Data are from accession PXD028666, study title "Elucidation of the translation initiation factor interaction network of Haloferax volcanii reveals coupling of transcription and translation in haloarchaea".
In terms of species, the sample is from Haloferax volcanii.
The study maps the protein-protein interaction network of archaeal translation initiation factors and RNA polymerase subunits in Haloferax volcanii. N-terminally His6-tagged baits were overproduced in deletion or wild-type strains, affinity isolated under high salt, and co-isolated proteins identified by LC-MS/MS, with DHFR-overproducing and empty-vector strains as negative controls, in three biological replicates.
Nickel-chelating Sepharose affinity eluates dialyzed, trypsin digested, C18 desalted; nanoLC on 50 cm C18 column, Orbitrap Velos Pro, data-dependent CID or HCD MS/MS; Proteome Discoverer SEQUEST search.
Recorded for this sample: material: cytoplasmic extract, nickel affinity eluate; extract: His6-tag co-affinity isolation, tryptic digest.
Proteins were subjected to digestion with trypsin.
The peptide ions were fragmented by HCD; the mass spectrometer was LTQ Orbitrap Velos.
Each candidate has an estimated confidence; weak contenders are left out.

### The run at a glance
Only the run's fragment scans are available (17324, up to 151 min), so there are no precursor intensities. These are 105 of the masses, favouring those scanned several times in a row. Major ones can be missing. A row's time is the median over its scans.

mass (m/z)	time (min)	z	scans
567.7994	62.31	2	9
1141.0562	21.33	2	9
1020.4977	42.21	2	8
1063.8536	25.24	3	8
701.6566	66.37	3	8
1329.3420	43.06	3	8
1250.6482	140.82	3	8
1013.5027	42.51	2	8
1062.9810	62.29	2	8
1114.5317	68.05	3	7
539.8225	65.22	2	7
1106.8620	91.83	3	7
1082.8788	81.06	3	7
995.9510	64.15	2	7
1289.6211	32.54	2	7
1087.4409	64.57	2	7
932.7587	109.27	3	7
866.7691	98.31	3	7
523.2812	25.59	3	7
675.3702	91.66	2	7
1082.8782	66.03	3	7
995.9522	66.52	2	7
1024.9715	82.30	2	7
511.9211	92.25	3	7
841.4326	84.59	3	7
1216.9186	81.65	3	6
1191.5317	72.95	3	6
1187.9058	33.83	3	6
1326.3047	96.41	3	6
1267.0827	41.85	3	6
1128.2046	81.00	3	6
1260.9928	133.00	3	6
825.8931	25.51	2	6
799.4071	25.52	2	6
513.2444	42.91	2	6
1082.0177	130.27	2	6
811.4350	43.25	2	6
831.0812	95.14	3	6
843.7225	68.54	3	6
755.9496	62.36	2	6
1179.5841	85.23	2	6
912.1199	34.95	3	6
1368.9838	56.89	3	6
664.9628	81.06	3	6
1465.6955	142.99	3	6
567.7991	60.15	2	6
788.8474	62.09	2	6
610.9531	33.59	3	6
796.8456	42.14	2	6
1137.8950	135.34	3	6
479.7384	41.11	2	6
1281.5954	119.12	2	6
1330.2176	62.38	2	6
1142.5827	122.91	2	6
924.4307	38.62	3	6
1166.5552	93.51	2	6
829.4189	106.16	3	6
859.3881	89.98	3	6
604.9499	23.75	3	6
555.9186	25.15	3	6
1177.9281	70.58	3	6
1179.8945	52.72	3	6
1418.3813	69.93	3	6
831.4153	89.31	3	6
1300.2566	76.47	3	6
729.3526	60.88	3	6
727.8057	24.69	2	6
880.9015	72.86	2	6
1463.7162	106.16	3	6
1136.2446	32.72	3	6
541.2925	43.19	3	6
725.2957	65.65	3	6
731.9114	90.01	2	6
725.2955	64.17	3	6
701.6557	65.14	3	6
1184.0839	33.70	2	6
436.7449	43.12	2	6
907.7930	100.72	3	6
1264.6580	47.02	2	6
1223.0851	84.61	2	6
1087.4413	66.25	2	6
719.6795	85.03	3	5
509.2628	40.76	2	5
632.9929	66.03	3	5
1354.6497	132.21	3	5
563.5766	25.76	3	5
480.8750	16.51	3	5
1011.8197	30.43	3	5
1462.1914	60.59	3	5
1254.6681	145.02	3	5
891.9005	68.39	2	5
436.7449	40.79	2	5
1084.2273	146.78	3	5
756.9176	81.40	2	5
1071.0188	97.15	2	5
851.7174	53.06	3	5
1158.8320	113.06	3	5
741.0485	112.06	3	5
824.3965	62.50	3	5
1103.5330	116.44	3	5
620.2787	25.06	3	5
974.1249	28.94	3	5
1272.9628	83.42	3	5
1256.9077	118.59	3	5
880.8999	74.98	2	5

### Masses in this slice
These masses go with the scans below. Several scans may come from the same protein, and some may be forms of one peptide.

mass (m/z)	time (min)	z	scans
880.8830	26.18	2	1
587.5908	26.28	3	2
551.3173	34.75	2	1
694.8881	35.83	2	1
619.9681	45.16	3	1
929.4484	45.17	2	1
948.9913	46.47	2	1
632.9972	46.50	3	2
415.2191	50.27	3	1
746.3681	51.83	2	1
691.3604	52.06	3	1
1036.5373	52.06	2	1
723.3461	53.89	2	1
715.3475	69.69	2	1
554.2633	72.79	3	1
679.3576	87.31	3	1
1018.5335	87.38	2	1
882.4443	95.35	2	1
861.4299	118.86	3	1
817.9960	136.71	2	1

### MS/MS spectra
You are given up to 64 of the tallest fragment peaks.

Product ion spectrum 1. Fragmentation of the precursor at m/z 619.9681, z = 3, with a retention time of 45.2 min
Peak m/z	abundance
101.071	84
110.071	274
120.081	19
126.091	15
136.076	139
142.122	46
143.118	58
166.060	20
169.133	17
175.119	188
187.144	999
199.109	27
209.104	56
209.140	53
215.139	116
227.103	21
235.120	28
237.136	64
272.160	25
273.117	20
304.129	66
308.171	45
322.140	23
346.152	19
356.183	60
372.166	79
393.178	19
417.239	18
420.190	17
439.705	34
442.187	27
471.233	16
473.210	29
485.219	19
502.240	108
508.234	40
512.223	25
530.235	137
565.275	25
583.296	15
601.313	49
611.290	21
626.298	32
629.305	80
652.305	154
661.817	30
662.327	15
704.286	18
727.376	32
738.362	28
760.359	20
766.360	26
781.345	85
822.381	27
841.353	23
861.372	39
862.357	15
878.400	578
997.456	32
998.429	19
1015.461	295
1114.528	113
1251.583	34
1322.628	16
Best candidate: TLGTYAHVHPESGAFDR
How sure: confident
Other candidates: n/a
Annotated peaks: a2 187.14, y8 878.40, y9 1015.46, immonium H 110.07, y1 175.12, y6 652.31, immonium Y 136.08, b2 215.14, y10 1114.53, y7 781.35, internal-YAH 372.17, internal-GTY-H2O 304.13, internal-HV 237.14, internal-AH 209.10, internal-HV-CO 209.14, internal-AHV 308.17, y9(2+) 508.23, y8-NH3 861.37, y11 1251.58, y8(2+) 439.71, y11(2+) 626.30, y9-H2O 997.46, y12(2+) 661.82, internal-HP 235.12, internal-PE-CO 199.11, y15(2+) 822.38, y5 565.28, b3 272.16, internal-GTY 322.14, internal-PE 227.10, y2-NH3 273.12, immonium F 120.08, y9-NH3 998.43, internal-GTYA 393.18, y3-NH3 420.19, internal-YAHV 471.23, y12 1322.63

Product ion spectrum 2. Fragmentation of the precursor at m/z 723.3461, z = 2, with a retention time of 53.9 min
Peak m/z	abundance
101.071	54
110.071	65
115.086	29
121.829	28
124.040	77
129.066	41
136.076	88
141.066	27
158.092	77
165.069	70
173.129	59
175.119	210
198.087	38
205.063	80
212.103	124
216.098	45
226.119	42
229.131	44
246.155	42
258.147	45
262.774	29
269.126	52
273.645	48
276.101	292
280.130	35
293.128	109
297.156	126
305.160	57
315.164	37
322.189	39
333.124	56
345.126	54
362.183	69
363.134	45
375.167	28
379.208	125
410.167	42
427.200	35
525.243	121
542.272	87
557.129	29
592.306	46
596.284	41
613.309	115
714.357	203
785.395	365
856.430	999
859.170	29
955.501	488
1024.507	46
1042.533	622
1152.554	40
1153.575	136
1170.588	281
Best candidate: AGM(+15.99)QSVAATAYGFR
How sure: confident
Other candidates: n/a
Annotated peaks: y8 856.43, y10 1042.53, y9 955.50, y7 785.40, b3 276.10, y11 1170.59, y1 175.12, y6 714.36, internal-QSV-H2O 297.16, y3 379.21, b3-CH4SO 212.10, y4-NH3 525.24, y5 613.31, immonium Y 136.08, y4 542.27, internal-GM(+15.99) 205.06, y1-NH3 158.09, y3-NH3 362.18, y2-NH3 305.16, internal-GM(+15.99)Q 333.12, a2 101.07, internal-SVA 258.15, internal-M(+15.99)QS 363.13, internal-QS 216.10, y5-NH3 596.28, b2 129.07, y2 322.19, internal-QS-H2O 198.09, internal-QSV 315.16

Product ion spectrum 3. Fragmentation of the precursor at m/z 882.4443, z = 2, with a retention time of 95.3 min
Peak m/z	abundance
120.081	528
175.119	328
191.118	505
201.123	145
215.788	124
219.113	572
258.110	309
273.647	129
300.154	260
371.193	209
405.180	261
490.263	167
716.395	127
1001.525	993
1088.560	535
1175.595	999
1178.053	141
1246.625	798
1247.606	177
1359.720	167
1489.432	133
Best candidate: FAADLASSPTLSELADR
How sure: fairly confident
Other candidates: n/a
Annotated peaks: y11 1175.60, y9 1001.53, y12 1246.63, b2 219.11, y10 1088.56, immonium F 120.08, a2 191.12, y1 175.12, internal-AAD 258.11, b4 405.18, internal-ADL 300.15, internal-AADL 371.19, y13 1359.72, internal-LS 201.12

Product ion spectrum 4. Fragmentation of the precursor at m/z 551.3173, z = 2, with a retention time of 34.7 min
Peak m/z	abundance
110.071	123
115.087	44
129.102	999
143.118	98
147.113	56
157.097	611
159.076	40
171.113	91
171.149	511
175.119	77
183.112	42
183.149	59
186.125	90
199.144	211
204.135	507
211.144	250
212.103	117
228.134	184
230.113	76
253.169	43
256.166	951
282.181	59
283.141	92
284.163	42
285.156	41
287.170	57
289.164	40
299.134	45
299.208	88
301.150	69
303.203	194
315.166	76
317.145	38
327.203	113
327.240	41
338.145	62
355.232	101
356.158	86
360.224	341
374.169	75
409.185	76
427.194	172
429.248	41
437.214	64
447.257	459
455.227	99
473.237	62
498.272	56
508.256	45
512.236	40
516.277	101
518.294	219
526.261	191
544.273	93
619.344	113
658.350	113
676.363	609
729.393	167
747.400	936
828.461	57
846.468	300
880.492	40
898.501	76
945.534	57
Best candidate: GVVVAGTASGVGK
How sure: confident
Other candidates: n/a
Annotated peaks: a2 129.10, b3 256.17, y9 747.40, b2 157.10, y8 676.36, internal-VV-CO 171.15, y2 204.14, y5 447.26, y4 360.22, y10 846.47, y6 518.29, internal-VV 199.14, y3 303.20, internal-VAG 228.13, y9-H2O 729.39, internal-AGT-H2O 212.10, internal-VVAG 327.20, y8-H2O 658.35, y7 619.34, b4 355.23, internal-VA-CO 143.12, internal-VA 171.11, y2-H2O 186.13, internal-ASGV 315.17, b11 898.50, internal-AGT 230.11, internal-AGTA 301.15, y10-H2O 828.46, y11 945.53, y1 147.11, a4 327.24, y5-H2O 429.25, internal-GT 159.08, b11-H2O 880.49, internal-GTAS 317.15

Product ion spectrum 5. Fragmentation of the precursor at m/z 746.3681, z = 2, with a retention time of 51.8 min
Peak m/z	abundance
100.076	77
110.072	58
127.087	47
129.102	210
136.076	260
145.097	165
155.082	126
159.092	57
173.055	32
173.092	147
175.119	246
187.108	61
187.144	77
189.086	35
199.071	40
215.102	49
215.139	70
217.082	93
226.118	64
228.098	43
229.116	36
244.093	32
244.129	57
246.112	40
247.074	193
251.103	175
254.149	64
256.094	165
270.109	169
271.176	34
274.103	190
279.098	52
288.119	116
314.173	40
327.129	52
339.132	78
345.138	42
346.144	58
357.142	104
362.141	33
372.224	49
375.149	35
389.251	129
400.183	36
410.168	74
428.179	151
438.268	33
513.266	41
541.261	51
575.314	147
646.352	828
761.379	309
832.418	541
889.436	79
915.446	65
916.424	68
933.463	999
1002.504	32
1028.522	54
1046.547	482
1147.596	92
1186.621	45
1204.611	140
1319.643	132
Best candidate: ATDGTLTADAGETLR
How sure: confident
Other candidates: n/a
Annotated peaks: y9 933.46, y6 646.35, y8 832.42, y10 1046.55, y7 761.38, y1 175.12, internal-TDG 274.10, b3-H2O 270.11, a2 145.10, internal-TDG-H2O 256.09, b5-H2O 428.18, y5 575.31, b2 173.09, y12 1204.61, y13 1319.64, y3 389.25, b2-H2O 155.08, b3 288.12, internal-TD 217.08, y11 1147.60, internal-TL-CO 187.14, internal-TL 215.14, y9-H2O 915.45, b4-H2O 327.13, b6-H2O 541.26, y3-NH3 372.22, b4 345.14, internal-TD-H2O 199.07, internal-TD-CO 189.09, internal-TDGT 375.15, y2-NH3 271.18, internal-DAG 244.09, internal-DG 173.06

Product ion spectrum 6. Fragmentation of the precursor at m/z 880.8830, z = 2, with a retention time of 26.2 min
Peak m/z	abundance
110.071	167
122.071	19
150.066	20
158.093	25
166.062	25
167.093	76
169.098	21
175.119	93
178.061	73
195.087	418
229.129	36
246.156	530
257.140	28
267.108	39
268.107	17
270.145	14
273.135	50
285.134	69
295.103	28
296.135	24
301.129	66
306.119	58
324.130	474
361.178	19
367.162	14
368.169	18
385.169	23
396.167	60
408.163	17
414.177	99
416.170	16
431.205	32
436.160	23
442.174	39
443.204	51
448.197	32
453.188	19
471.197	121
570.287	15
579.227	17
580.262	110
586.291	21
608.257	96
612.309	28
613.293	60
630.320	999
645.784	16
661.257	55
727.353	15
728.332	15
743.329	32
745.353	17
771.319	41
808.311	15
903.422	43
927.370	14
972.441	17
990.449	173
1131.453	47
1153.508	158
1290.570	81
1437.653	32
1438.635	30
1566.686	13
Best candidate: GHEFHYSSADPATDAR
How sure: confident
Other candidates: n/a
Annotated peaks: y6 630.32, y2 246.16, b3 324.13, b2 195.09, y10 990.45, immonium H 110.07, y11 1153.51, b4 471.20, a5 580.26, internal-HEF 414.18, b5 608.26, y1 175.12, y12 1290.57, a2 167.09, internal-FH 285.13, internal-HY 301.13, y6-NH3 613.29, internal-HEF-H2O 396.17, b3-H2O 306.12, y9-H2O(2+) 443.20, internal-HY-CO 273.14, b10 1131.45, y9 903.42, b6 771.32, internal-HE 267.11, y2-NH3 229.13, a6 743.33, y13 1437.65, internal-FHY 448.20, y6-H2O 612.31, internal-FH-CO 257.14, y1-NH3 158.09, a3 296.14, internal-DPAT 385.17, internal-PA 169.10, y3 361.18, b4-H2O 453.19, y7 745.35, y10-H2O 972.44, y12(2+) 645.78, internal-PAT 270.15, b8-H2O 927.37, y14 1566.69

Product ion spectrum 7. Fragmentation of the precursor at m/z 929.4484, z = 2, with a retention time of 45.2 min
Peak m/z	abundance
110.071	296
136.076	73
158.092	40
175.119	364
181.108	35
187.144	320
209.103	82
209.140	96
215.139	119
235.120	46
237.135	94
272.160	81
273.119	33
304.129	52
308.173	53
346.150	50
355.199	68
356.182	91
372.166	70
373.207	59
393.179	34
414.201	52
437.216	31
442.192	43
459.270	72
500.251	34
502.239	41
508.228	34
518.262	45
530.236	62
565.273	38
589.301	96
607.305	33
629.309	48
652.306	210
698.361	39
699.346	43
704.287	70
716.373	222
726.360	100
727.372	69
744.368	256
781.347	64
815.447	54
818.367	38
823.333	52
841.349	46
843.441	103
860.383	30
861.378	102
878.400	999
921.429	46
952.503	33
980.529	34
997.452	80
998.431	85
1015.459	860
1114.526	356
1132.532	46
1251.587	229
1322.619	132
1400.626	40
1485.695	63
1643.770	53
Same neutral mass as scan 1, in a different charge state and at about the same time. Shared peaks include that scan's y6, y7, y8, y9, y9(2+), y10, y11 and y12.
Best candidate: TLGTYAHVHPESGAFDR
How sure: confident
Other candidates: n/a
Annotated peaks: y8 878.40, y9 1015.46, y1 175.12, y10 1114.53, a2 187.14, immonium H 110.07, b7 744.37, y11 1251.59, a7 716.37, y6 652.31, y12 1322.62, b2 215.14, b8 843.44, y8-NH3 861.38, b7-H2O 726.36, b6-H2O 589.30, internal-HV-CO 209.14, internal-HV 237.14, y9-NH3 998.43, internal-AH 209.10, b3 272.16, y9-H2O 997.45, immonium Y 136.08, internal-YAH 372.17, b4-H2O 355.20, y7 781.35, y13 1485.70, b4 373.21, y15 1643.77, internal-AHV 308.17, internal-HP 235.12, b5-H2O 518.26, internal-PESGA 442.19, y1-NH3 158.09, y5 565.27, internal-AH-CO 181.11, y9(2+) 508.23, internal-GTYA 393.18, y2-NH3 273.12, b6 607.31, y3 437.22, y8-H2O 860.38

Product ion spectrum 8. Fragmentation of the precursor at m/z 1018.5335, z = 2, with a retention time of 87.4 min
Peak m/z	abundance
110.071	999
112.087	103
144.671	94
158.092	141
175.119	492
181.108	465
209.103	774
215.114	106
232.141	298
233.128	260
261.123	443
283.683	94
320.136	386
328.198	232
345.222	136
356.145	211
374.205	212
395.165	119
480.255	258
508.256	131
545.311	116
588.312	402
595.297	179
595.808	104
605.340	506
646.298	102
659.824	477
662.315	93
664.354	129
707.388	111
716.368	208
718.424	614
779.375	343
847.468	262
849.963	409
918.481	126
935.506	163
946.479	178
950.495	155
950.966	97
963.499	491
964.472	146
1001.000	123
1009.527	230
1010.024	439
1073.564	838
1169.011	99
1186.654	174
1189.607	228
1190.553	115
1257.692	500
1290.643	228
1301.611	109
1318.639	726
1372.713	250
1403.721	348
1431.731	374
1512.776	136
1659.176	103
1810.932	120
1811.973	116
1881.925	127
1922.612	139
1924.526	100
Best candidate: HAEGIRDALPEELPYLGR
How sure: confident
Other candidates: n/a
Annotated peaks: immonium H 110.07, y9 1073.56, b2 209.10, b12 1318.64, y6 718.42, y5 605.34, y11 1257.69, y1 175.12, b9 963.50, b12(2+) 659.82, a2 181.11, internal-PY 261.12, prec-NH3(2+) 1010.02, y15(2+) 849.96, y5-NH3 588.31, b3-H2O 320.14, b13 1431.73, a13 1403.72, b7 779.38, y2 232.14, y7 847.47, internal-PY-CO 233.13, a5 480.26, y12 1372.71, y3-NH3 328.20, prec-H2O(2+) 1009.53, b11 1189.61, a12 1290.64, internal-LPY 374.21, internal-PEE 356.15, b13(2+) 716.37, b11(2+) 595.30, b9-NH3 946.48, y10 1186.65, a9 935.51, y1-NH3 158.09, y3 345.22, b5 508.26, b6 664.35, y16-NH3 1810.93, b4 395.17, b12-NH3 1301.61, y2-NH3 215.11, immonium R-NH3 112.09

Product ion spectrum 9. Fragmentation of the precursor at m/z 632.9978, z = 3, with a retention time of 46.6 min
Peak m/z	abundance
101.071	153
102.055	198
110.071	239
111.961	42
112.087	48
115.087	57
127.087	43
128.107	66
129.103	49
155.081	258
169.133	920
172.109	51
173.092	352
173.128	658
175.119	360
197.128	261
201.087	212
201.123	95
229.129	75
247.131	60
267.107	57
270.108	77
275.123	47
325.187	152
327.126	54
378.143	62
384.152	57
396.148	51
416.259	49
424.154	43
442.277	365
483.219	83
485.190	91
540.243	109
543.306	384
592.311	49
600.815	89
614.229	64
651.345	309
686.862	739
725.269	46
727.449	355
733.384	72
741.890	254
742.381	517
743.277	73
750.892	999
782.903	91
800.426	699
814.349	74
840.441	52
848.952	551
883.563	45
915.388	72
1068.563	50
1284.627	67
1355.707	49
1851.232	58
Best candidate: AEPVQATDSDRPTIAVAR
How sure: confident
Other candidates: n/a
Annotated peaks: y14(2+) 750.89, internal-PV-CO 169.13, y13(2+) 686.86, y15(2+) 800.43, y16(2+) 848.95, y14-NH3(2+) 742.38, y10(2+) 543.31, y8(2+) 442.28, y1 175.12, y7 727.45, a2 173.09, y12(2+) 651.35, internal-PV 197.13, y14-H2O(2+) 741.89, b2 201.09, immonium E 102.06, immonium Q 101.07, internal-PVQ 325.19, y11(2+) 600.82, y2-NH3 229.13, y16-NH3(2+) 840.44, y4 416.26, y11-NH3(2+) 592.31, immonium R-NH3 112.09

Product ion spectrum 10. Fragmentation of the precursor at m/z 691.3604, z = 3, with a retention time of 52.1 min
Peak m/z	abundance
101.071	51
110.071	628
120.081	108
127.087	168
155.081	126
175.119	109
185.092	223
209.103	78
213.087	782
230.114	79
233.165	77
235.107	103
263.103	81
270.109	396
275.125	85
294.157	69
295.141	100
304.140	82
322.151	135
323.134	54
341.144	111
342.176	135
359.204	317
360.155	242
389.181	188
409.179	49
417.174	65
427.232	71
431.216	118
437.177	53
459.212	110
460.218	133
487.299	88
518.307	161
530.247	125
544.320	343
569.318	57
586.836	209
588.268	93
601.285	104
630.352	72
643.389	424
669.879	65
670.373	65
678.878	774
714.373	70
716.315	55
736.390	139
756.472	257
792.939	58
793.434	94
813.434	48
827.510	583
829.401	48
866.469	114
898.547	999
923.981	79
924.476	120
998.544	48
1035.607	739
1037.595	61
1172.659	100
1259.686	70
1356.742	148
Best candidate: AGPDFIDPSHHAAIVGKPSR
How sure: confident
Other candidates: n/a
Annotated peaks: y9 898.55, internal-PD 213.09, y13(2+) 678.88, y10 1035.61, immonium H 110.07, y8 827.51, y6 643.39, internal-GPD 270.11, y5 544.32, y3 359.20, y7 756.47, internal-PDF 360.16, internal-PS 185.09, y11(2+) 586.84, internal-GP-CO 127.09, y10(2+) 518.31, y13 1356.74, y14(2+) 736.39, y3-NH3 342.18, internal-PSH 322.15, internal-GP 155.08, internal-PSHHA 530.25, y17(2+) iso1 924.48, y16(2+) 866.47, b4 341.14, internal-PSHH 459.21, y1 175.12, immonium F 120.08, internal-PSHHAA 601.29, internal-DF-CO 235.11, y11 1172.66, y15(2+) iso1 793.43, internal-PDFID 588.27, y4 487.30, internal-HH 275.13, internal-PSH-H2O 304.14, internal-DF 263.10, y17(2+) 923.98, internal-HA 209.10, y12(2+) 630.35, y12 1259.69, internal-GPDF 417.17, y13-H2O(2+) 669.88, y15(2+) 792.94, b4-H2O 323.13, internal-DPSH 437.18, a2 101.07

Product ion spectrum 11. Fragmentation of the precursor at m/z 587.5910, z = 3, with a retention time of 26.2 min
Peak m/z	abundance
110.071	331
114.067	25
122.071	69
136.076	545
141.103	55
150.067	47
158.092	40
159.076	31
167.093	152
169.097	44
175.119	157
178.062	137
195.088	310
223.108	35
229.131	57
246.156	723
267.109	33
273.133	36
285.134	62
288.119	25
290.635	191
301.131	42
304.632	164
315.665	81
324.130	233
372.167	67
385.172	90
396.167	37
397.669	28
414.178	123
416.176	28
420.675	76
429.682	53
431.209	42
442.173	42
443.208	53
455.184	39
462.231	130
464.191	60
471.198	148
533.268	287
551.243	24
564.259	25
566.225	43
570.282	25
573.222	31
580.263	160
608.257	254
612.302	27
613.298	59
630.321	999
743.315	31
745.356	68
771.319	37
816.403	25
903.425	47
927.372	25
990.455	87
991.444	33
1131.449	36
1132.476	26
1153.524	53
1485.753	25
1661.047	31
The same neutral mass as scan 6, at another charge and at about the same time. Shared peaks include that scan's b5, b6, b10, y1, y2, y6, y9 and y10.
Best candidate: GHEFHYSSADPATDAR
How sure: confident
Other candidates: n/a
Annotated peaks: y6 630.32, y2 246.16, immonium Y 136.08, immonium H 110.07, b2 195.09, y5 533.27, b5 608.26, b3 324.13, b5(2+) 304.63, a5 580.26, y1 175.12, a2 167.09, b4 471.20, y4 462.23, internal-HEF 414.18, internal-DPAT 385.17, y10 990.46, y6(2+) 315.67, b7-H2O(2+) 420.68, internal-FH 285.13, b8-H2O(2+) 464.19, y6-NH3 613.30, y2-NH3 229.13, internal-PA-CO 141.10, b7(2+) 429.68, y9-H2O(2+) 443.21, y9 903.43, internal-PA 169.10, b10(2+) 566.23, internal-HY 301.13, y1-NH3 158.09, internal-HEF-H2O 396.17, b6 771.32, internal-HY-CO 273.13, b10 1131.45, y4-NH3(2+) 223.11, internal-HE 267.11, internal-SA 159.08, internal-ATD 288.12, b8-H2O 927.37

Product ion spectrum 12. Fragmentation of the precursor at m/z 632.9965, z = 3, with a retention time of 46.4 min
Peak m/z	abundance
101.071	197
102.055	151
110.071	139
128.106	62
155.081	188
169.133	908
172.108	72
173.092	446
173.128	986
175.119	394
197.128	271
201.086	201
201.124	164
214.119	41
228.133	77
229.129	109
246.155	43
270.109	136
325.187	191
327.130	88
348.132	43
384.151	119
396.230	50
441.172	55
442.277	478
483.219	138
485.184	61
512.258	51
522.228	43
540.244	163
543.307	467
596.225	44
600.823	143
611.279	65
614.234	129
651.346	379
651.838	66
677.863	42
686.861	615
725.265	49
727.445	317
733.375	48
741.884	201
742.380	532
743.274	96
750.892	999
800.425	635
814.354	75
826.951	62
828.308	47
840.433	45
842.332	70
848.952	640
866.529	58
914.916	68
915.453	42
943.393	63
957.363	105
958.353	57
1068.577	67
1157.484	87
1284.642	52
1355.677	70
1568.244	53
Same precursor as scan 9 and at about the same time. The peaks in common include scan 9's y8(2+), y10(2+), y11(2+), y12(2+), y13(2+), y14(2+), y15(2+) and y16(2+).
Best candidate: AEPVQATDSDRPTIAVAR
How sure: confident
Other candidates: n/a
Annotated peaks: y14(2+) 750.89, internal-PV-CO 169.13, y16(2+) 848.95, y15(2+) 800.43, y13(2+) 686.86, y14-NH3(2+) 742.38, y8(2+) 442.28, y10(2+) 543.31, a2 173.09, y1 175.12, y12(2+) 651.35, y7 727.45, internal-PV 197.13, y14-H2O(2+) 741.88, b2 201.09, immonium Q 101.07, internal-PVQ 325.19, immonium E 102.06, y11(2+) 600.82, y2-NH3 229.13, internal-VQ 228.13, y10-NH3 1068.58, y12-NH3 1284.64, y16-NH3(2+) 840.43, y2 246.16, y13-H2O(2+) 677.86

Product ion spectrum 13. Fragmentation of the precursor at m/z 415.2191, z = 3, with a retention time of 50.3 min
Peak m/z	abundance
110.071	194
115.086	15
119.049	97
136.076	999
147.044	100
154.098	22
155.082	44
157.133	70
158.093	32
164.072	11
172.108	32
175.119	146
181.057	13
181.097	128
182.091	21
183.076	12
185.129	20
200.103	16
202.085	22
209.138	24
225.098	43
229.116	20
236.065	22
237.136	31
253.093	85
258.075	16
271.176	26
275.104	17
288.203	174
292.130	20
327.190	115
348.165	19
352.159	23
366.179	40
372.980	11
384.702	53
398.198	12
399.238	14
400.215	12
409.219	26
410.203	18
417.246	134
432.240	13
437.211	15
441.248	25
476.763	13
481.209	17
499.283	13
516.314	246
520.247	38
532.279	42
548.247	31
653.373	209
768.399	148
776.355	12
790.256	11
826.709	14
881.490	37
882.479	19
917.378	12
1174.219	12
Best candidate: YQALDHVELR
How sure: confident
Other candidates: n/a
Annotated peaks: immonium Y 136.08, y4 516.31, y5 653.37, immonium H 110.07, y2 288.20, y6 768.40, y1 175.12, y3 417.25, y5(2+) 327.19, internal-DH 253.09, internal-AL-CO 157.13, y6(2+) 384.70, internal-DH-CO 225.10, y9-NH3(2+) 532.28, internal-LDH 366.18, y7 881.49, y1-NH3 158.09, internal-QA-CO 172.11, internal-HV 237.14, y2-NH3 271.18, prec-H2O(3+) 409.22, y7(2+) 441.25, internal-HV-CO 209.14, internal-DHV 352.16, internal-LD 229.12, b2 292.13, internal-AL 185.13, b2-NH3 275.10, internal-QA 200.10, internal-ALDH 437.21, y3-H2O 399.24, y4-NH3 499.28, y8(2+) 476.76, y7-H2O(2+) 432.24, y3-NH3 400.22

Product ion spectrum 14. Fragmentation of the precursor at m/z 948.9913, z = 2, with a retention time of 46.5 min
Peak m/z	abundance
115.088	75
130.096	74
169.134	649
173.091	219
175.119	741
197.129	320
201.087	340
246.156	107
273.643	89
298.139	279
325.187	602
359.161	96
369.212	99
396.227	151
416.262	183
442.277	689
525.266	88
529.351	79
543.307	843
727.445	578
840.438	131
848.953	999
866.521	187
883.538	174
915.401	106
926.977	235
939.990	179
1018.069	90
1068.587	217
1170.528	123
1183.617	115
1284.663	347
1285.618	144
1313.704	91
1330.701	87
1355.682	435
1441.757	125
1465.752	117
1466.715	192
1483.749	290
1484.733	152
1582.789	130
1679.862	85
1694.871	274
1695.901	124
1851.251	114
Same neutral mass as scan 12, in a different charge state and at about the same time. Recurring here: scan 12's b2, y1, y2, y7, y10(2+) and y16(2+).
Best candidate: AEPVQATDSDRPTIAVAR
How sure: confident
Other candidates: n/a
Annotated peaks: y16(2+) 848.95, y10(2+) 543.31, y1 175.12, internal-PV-CO 169.13, internal-PVQ 325.19, y7 727.45, y13-NH3 1355.68, y12-NH3 1284.66, b2 201.09, internal-PV 197.13, y14-NH3 1483.75, b3 298.14, a2 173.09, y10-NH3 1068.59, y8-NH3 866.52, y4 416.26, prec-H2O(2+) 939.99, internal-PVQA 396.23, y16-NH3(2+) 840.44, b11 1170.53, y2 246.16, b5 525.27, y16-NH3 1679.86, y5 529.35

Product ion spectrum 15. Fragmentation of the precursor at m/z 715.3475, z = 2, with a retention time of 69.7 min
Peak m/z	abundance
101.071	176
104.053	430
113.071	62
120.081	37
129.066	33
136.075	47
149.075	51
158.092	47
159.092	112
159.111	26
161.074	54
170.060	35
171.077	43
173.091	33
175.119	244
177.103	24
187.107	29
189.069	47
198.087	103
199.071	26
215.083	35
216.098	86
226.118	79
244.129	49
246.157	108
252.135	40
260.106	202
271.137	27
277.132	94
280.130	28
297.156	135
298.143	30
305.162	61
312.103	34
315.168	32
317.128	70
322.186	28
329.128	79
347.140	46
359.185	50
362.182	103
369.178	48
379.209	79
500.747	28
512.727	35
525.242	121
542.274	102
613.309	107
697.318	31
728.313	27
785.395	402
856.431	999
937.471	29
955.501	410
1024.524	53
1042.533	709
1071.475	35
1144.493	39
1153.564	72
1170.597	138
Relative to scan 2, this peptide measures about 16.00 Da lighter. Shared peaks include scan 2's y3, y4, y5, y7, y8, y9, y10 and y11. Shifted by that mass: scan 2's b3 to 260.11.
Best candidate: AGMQSVAATAYGFR
How sure: confident
Other candidates: n/a
Annotated peaks: y8 856.43, y10 1042.53, immonium M 104.05, y9 955.50, y7 785.40, y1 175.12, b3 260.11, a2 101.07, y11 1170.60, internal-QSV-H2O 297.16, y4-NH3 525.24, y5 613.31, y3-NH3 362.18, internal-QS-H2O 198.09, y4 542.27, internal-QS 216.10, internal-MQS-H2O 329.13, y3 379.21, internal-AAT-H2O 226.12, y11-NH3 1153.56, internal-GMQ 317.13, y2-NH3 305.16, internal-GM-CO 161.07, y10-H2O 1024.52, internal-AAT 244.13, internal-GM 189.07, immonium Y 136.08, y1-NH3 158.09, internal-MQS 347.14, immonium F 120.08, internal-AT 173.09, b2 129.07, internal-QSV 315.17, internal-SV 187.11, y2 322.19, internal-SV-CO 159.11

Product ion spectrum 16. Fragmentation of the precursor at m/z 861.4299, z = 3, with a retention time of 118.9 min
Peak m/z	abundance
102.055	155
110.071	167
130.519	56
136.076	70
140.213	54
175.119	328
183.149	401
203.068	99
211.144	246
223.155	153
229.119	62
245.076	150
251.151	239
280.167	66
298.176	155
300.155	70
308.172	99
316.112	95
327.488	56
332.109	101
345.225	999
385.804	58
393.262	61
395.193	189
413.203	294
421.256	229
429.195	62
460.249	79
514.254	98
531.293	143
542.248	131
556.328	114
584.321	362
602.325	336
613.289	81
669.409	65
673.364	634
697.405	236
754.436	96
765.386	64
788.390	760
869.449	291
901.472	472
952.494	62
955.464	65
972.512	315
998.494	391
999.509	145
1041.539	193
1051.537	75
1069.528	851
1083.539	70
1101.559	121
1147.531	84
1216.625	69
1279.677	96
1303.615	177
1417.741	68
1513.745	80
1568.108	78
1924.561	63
Best candidate: HLGLYLGDEAPLSDEALDAAADGIR
How sure: confident
Other candidates: n/a
Annotated peaks: y3 345.23, b10 1069.53, y8 788.39, y7 673.36, y9 901.47, internal-PL-CO 183.15, b9 998.49, b5 584.32, y6 602.33, y1 175.12, y10 972.51, internal-PLSD 413.20, b8 869.45, internal-PL 211.14, b2 251.15, b6 697.41, b4 421.26, a10 1041.54, y13 1303.62, immonium H 110.07, internal-PLS 298.18, immonium E 102.06, a2 223.16, internal-DE 245.08, y5 531.29, internal-PLSDE 542.25, y11 1101.56, a5 556.33, internal-SDE 332.11, b3 308.17, internal-SD 203.07, b12 1279.68, internal-DEA 316.11, y15 1513.75, y4 460.25, immonium Y 136.08, y11-H2O 1083.54, internal-ALD 300.16, internal-PLS-H2O 280.17, a6 669.41, b18(2+) 955.46, internal-LD 229.12, a4 393.26

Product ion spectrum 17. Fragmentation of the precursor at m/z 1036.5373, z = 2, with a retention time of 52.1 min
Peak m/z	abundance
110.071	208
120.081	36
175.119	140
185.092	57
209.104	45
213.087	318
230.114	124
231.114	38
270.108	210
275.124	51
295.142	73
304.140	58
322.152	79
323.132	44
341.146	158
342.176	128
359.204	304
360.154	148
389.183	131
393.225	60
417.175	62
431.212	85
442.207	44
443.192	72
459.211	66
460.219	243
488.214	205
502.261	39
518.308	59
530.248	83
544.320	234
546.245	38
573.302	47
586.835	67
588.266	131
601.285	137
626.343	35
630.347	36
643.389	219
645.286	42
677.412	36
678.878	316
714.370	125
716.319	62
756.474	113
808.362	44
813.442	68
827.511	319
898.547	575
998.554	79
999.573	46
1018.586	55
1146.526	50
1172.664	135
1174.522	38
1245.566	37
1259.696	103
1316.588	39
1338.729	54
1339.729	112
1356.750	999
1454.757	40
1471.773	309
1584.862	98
The same neutral mass as scan 10, at another charge and at about the same time. The peaks in common include that scan's y9, y10(2+), y11, y11(2+), y12, y12(2+), y13 and y13(2+).
Best candidate: AGPDFIDPSHHAAIVGKPSR
How sure: confident
Other candidates: n/a
Annotated peaks: y13 1356.75, y9 898.55, y8 827.51, internal-PD 213.09, y13(2+) 678.88, y14 1471.77, y3 359.20, a5 460.22, y5 544.32, y6 643.39, internal-GPD 270.11, immonium H 110.07, b5 488.21, b4 341.15, internal-PDF 360.15, y1 175.12, internal-PSHHAA 601.29, y11 1172.66, internal-PDFID 588.27, y3-NH3 342.18, y7 756.47, y13-NH3 1339.73, y12 1259.70, y15 1584.86, internal-PSHHA 530.25, internal-PSH 322.15, y11(2+) 586.84, internal-PSHH 459.21, internal-GPDF 417.18, b7 716.32, internal-HAAI 393.23, y10(2+) 518.31, internal-PSH-H2O 304.14, internal-PS 185.09, y10-NH3 1018.59, y13-H2O 1338.73, internal-HH 275.12, a11 1146.53, internal-HA 209.10, b4-H2O 323.13, y14-NH3 1454.76, b11 1174.52, b12 1245.57, y12(2+) 630.35, immonium F 120.08

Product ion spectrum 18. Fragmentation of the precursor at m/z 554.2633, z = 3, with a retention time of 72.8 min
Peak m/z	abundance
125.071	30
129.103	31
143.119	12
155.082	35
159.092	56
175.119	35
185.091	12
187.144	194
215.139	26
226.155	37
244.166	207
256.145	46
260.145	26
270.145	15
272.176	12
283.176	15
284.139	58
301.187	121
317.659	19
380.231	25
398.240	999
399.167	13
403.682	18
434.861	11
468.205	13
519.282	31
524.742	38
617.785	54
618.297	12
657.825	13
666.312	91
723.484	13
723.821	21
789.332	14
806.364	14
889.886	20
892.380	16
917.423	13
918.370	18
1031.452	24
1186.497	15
Best candidate: TLDPWLEGDDGMRR
How sure: confident
Other candidates: n/a
Annotated peaks: a2 187.14, y11(2+) 666.31, immonium W 159.09, y10(2+) 617.79, y9(2+) 524.74, y1 175.12, y4 519.28, y4(2+) 260.15, b2 215.14, y9-NH3 1031.45, y12(2+) 723.82, y5(2+) 317.66, y7(2+) 403.68, y8-NH3 918.37, y7-NH3 789.33, y7 806.36, internal-DPW 399.17, y8(2+) 468.21

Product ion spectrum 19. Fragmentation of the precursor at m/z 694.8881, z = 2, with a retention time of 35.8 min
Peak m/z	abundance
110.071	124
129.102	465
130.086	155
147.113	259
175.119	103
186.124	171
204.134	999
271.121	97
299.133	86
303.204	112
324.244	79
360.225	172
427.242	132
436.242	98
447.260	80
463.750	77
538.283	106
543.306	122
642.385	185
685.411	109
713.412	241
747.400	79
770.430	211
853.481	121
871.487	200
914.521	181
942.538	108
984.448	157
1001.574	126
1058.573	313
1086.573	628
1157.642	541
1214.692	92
Compared with scan 4, this peptide measures about 287.14 Da heavier. Shared peaks include scan 4's y1, y2, y3, y4, y5 and y9. Moved by the same mass: scan 4's b3 to 543.31 (b5 here), b4 to 642.39 (b6 here).
Best candidate: MRGVVVAGTASGVGK
How sure: confident
Other candidates: n/a
Annotated peaks: y2 204.13, b12 1086.57, y1-H2O 129.10, a12 1058.57, y1 147.11, b7 713.41, b8 770.43, b9 871.49, b6 642.39, y4 360.23, y2-H2O 186.12, y1-NH3 130.09, b9-H2O(2+) 427.24, b5 543.31, b9-H2O 853.48, y3 303.20, b9(2+) 436.24, b2-NH3 271.12, y5 447.26, y9 747.40

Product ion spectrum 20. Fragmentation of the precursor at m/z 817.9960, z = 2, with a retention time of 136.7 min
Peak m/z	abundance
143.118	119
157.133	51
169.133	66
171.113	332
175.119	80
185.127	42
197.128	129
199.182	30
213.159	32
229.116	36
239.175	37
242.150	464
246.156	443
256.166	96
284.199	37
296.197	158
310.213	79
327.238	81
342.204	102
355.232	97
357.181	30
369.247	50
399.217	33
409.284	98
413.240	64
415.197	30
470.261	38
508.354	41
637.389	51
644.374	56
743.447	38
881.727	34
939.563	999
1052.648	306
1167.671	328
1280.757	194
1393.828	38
Best candidate: VAALLDLPVVLVADAR
How sure: confident
Other candidates: n/a
Annotated peaks: y9 939.56, b3 242.15, y2 246.16, b2 171.11, y11 1167.67, y10 1052.65, y12 1280.76, internal-PVV 296.20, internal-PV 197.13, a2 143.12, internal-LLD 342.20, internal-LPVV 409.28, b4 355.23, internal-AAL 256.17, a4 327.24, y1 175.12, internal-LPV 310.21, internal-PV-CO 169.13, y8-NH3(2+) 413.24, y6 644.37, internal-AL-CO 157.13, internal-AALL 369.25, internal-AL 185.13, y7 743.45, internal-LVA 284.20, internal-LD 229.12, internal-VL 213.16, y4-NH3 415.20

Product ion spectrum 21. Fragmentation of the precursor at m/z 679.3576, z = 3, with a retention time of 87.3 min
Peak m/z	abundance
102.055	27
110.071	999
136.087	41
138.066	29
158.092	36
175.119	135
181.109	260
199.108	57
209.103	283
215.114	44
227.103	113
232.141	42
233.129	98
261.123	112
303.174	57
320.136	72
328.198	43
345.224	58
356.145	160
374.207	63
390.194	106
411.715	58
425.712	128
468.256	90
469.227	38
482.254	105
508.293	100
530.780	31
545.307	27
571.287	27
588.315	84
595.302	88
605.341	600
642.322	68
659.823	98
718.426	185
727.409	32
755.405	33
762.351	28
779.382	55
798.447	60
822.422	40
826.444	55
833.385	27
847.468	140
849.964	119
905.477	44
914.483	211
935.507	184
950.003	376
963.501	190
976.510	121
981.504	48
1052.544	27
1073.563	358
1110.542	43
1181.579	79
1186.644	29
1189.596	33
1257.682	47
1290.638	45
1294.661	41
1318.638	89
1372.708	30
Same neutral mass as scan 8, at another charge and at about the same time. The peaks in common include that scan's y5, y6, y7, y9, y10, y11, y12 and y15(2+).
Best candidate: HAEGIRDALPEELPYLGR
How sure: confident
Other candidates: n/a
Annotated peaks: immonium H 110.07, y5 605.34, y17(2+) 950.00, y9 1073.56, b2 209.10, a2 181.11, y16(2+) 914.48, b9 963.50, y6 718.43, a9 935.51, internal-PEE 356.15, y7 847.47, y1 175.12, b8(2+) 425.71, y8 976.51, y15(2+) 849.96, internal-PE 227.10, internal-PY 261.12, b7(2+) 390.19, b9(2+) 482.25, y4 508.29, b12(2+) 659.82, internal-PY-CO 233.13, b12 1318.64, b11(2+) 595.30, y5-NH3 588.32, b3-H2O 320.14, internal-LPY 374.21, y3 345.22, internal-PE-CO 199.11, y5(2+) 303.17, b7 779.38, y11 1257.68, a12 1290.64, y16-H2O(2+) 905.48, y2-NH3 215.11, y3-NH3 328.20, y2 232.14, internal-LPEE 469.23, y1-NH3 158.09, b11 1189.60, b10(2+) 530.78, y12 1372.71, y10 1186.64, b7-NH3 762.35, immonium E 102.06, b8-NH3 833.39

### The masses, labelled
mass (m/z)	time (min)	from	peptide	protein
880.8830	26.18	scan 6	GHEFHYSSADPATDAR	cbiA
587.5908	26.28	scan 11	GHEFHYSSADPATDAR	cbiA
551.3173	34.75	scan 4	GVVVAGTASGVGK	cbiA
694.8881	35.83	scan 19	MRGVVVAGTASGVGK	cbiA
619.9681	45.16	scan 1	TLGTYAHVHPESGAFDR	cbiA
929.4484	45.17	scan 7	TLGTYAHVHPESGAFDR	cbiA
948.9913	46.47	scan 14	AEPVQATDSDRPTIAVAR	cbiA
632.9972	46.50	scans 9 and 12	AEPVQATDSDRPTIAVAR	cbiA
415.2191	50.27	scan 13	YQALDHVELR	cbiA
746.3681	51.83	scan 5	ATDGTLTADAGETLR	cbiA
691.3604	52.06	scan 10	AGPDFIDPSHHAAIVGKPSR	cbiA
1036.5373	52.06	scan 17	AGPDFIDPSHHAAIVGKPSR	cbiA
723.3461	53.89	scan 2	AGM(+15.99)QSVAATAYGFR	cbiA
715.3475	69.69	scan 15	AGMQSVAATAYGFR	cbiA
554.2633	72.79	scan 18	TLDPWLEGDDGMRR	cbiA
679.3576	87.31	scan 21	HAEGIRDALPEELPYLGR	cbiA
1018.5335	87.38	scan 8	HAEGIRDALPEELPYLGR	cbiA
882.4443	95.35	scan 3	FAADLASSPTLSELADR	cbiA
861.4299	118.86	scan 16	HLGLYLGDEAPLSDEALDAAADGIR	cbiA
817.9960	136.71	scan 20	VAALLDLPVVLVADAR	cbiA

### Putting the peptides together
- Scans 1, 2, 3, 4, 5, 6, 7, 8, 9, 10, 11, 12, 13, 14, 15, 16, 17, 18, 19, 20 and 21: 14 peptides of Cobyrinate a,c-diamide synthase (cbiA, A0A384L560). These scans cover residues 1-15, 38-71, 99-128, 153-170, 183-207, 231-248, 296-312, 357-397 and 419-435 of its 442 residues.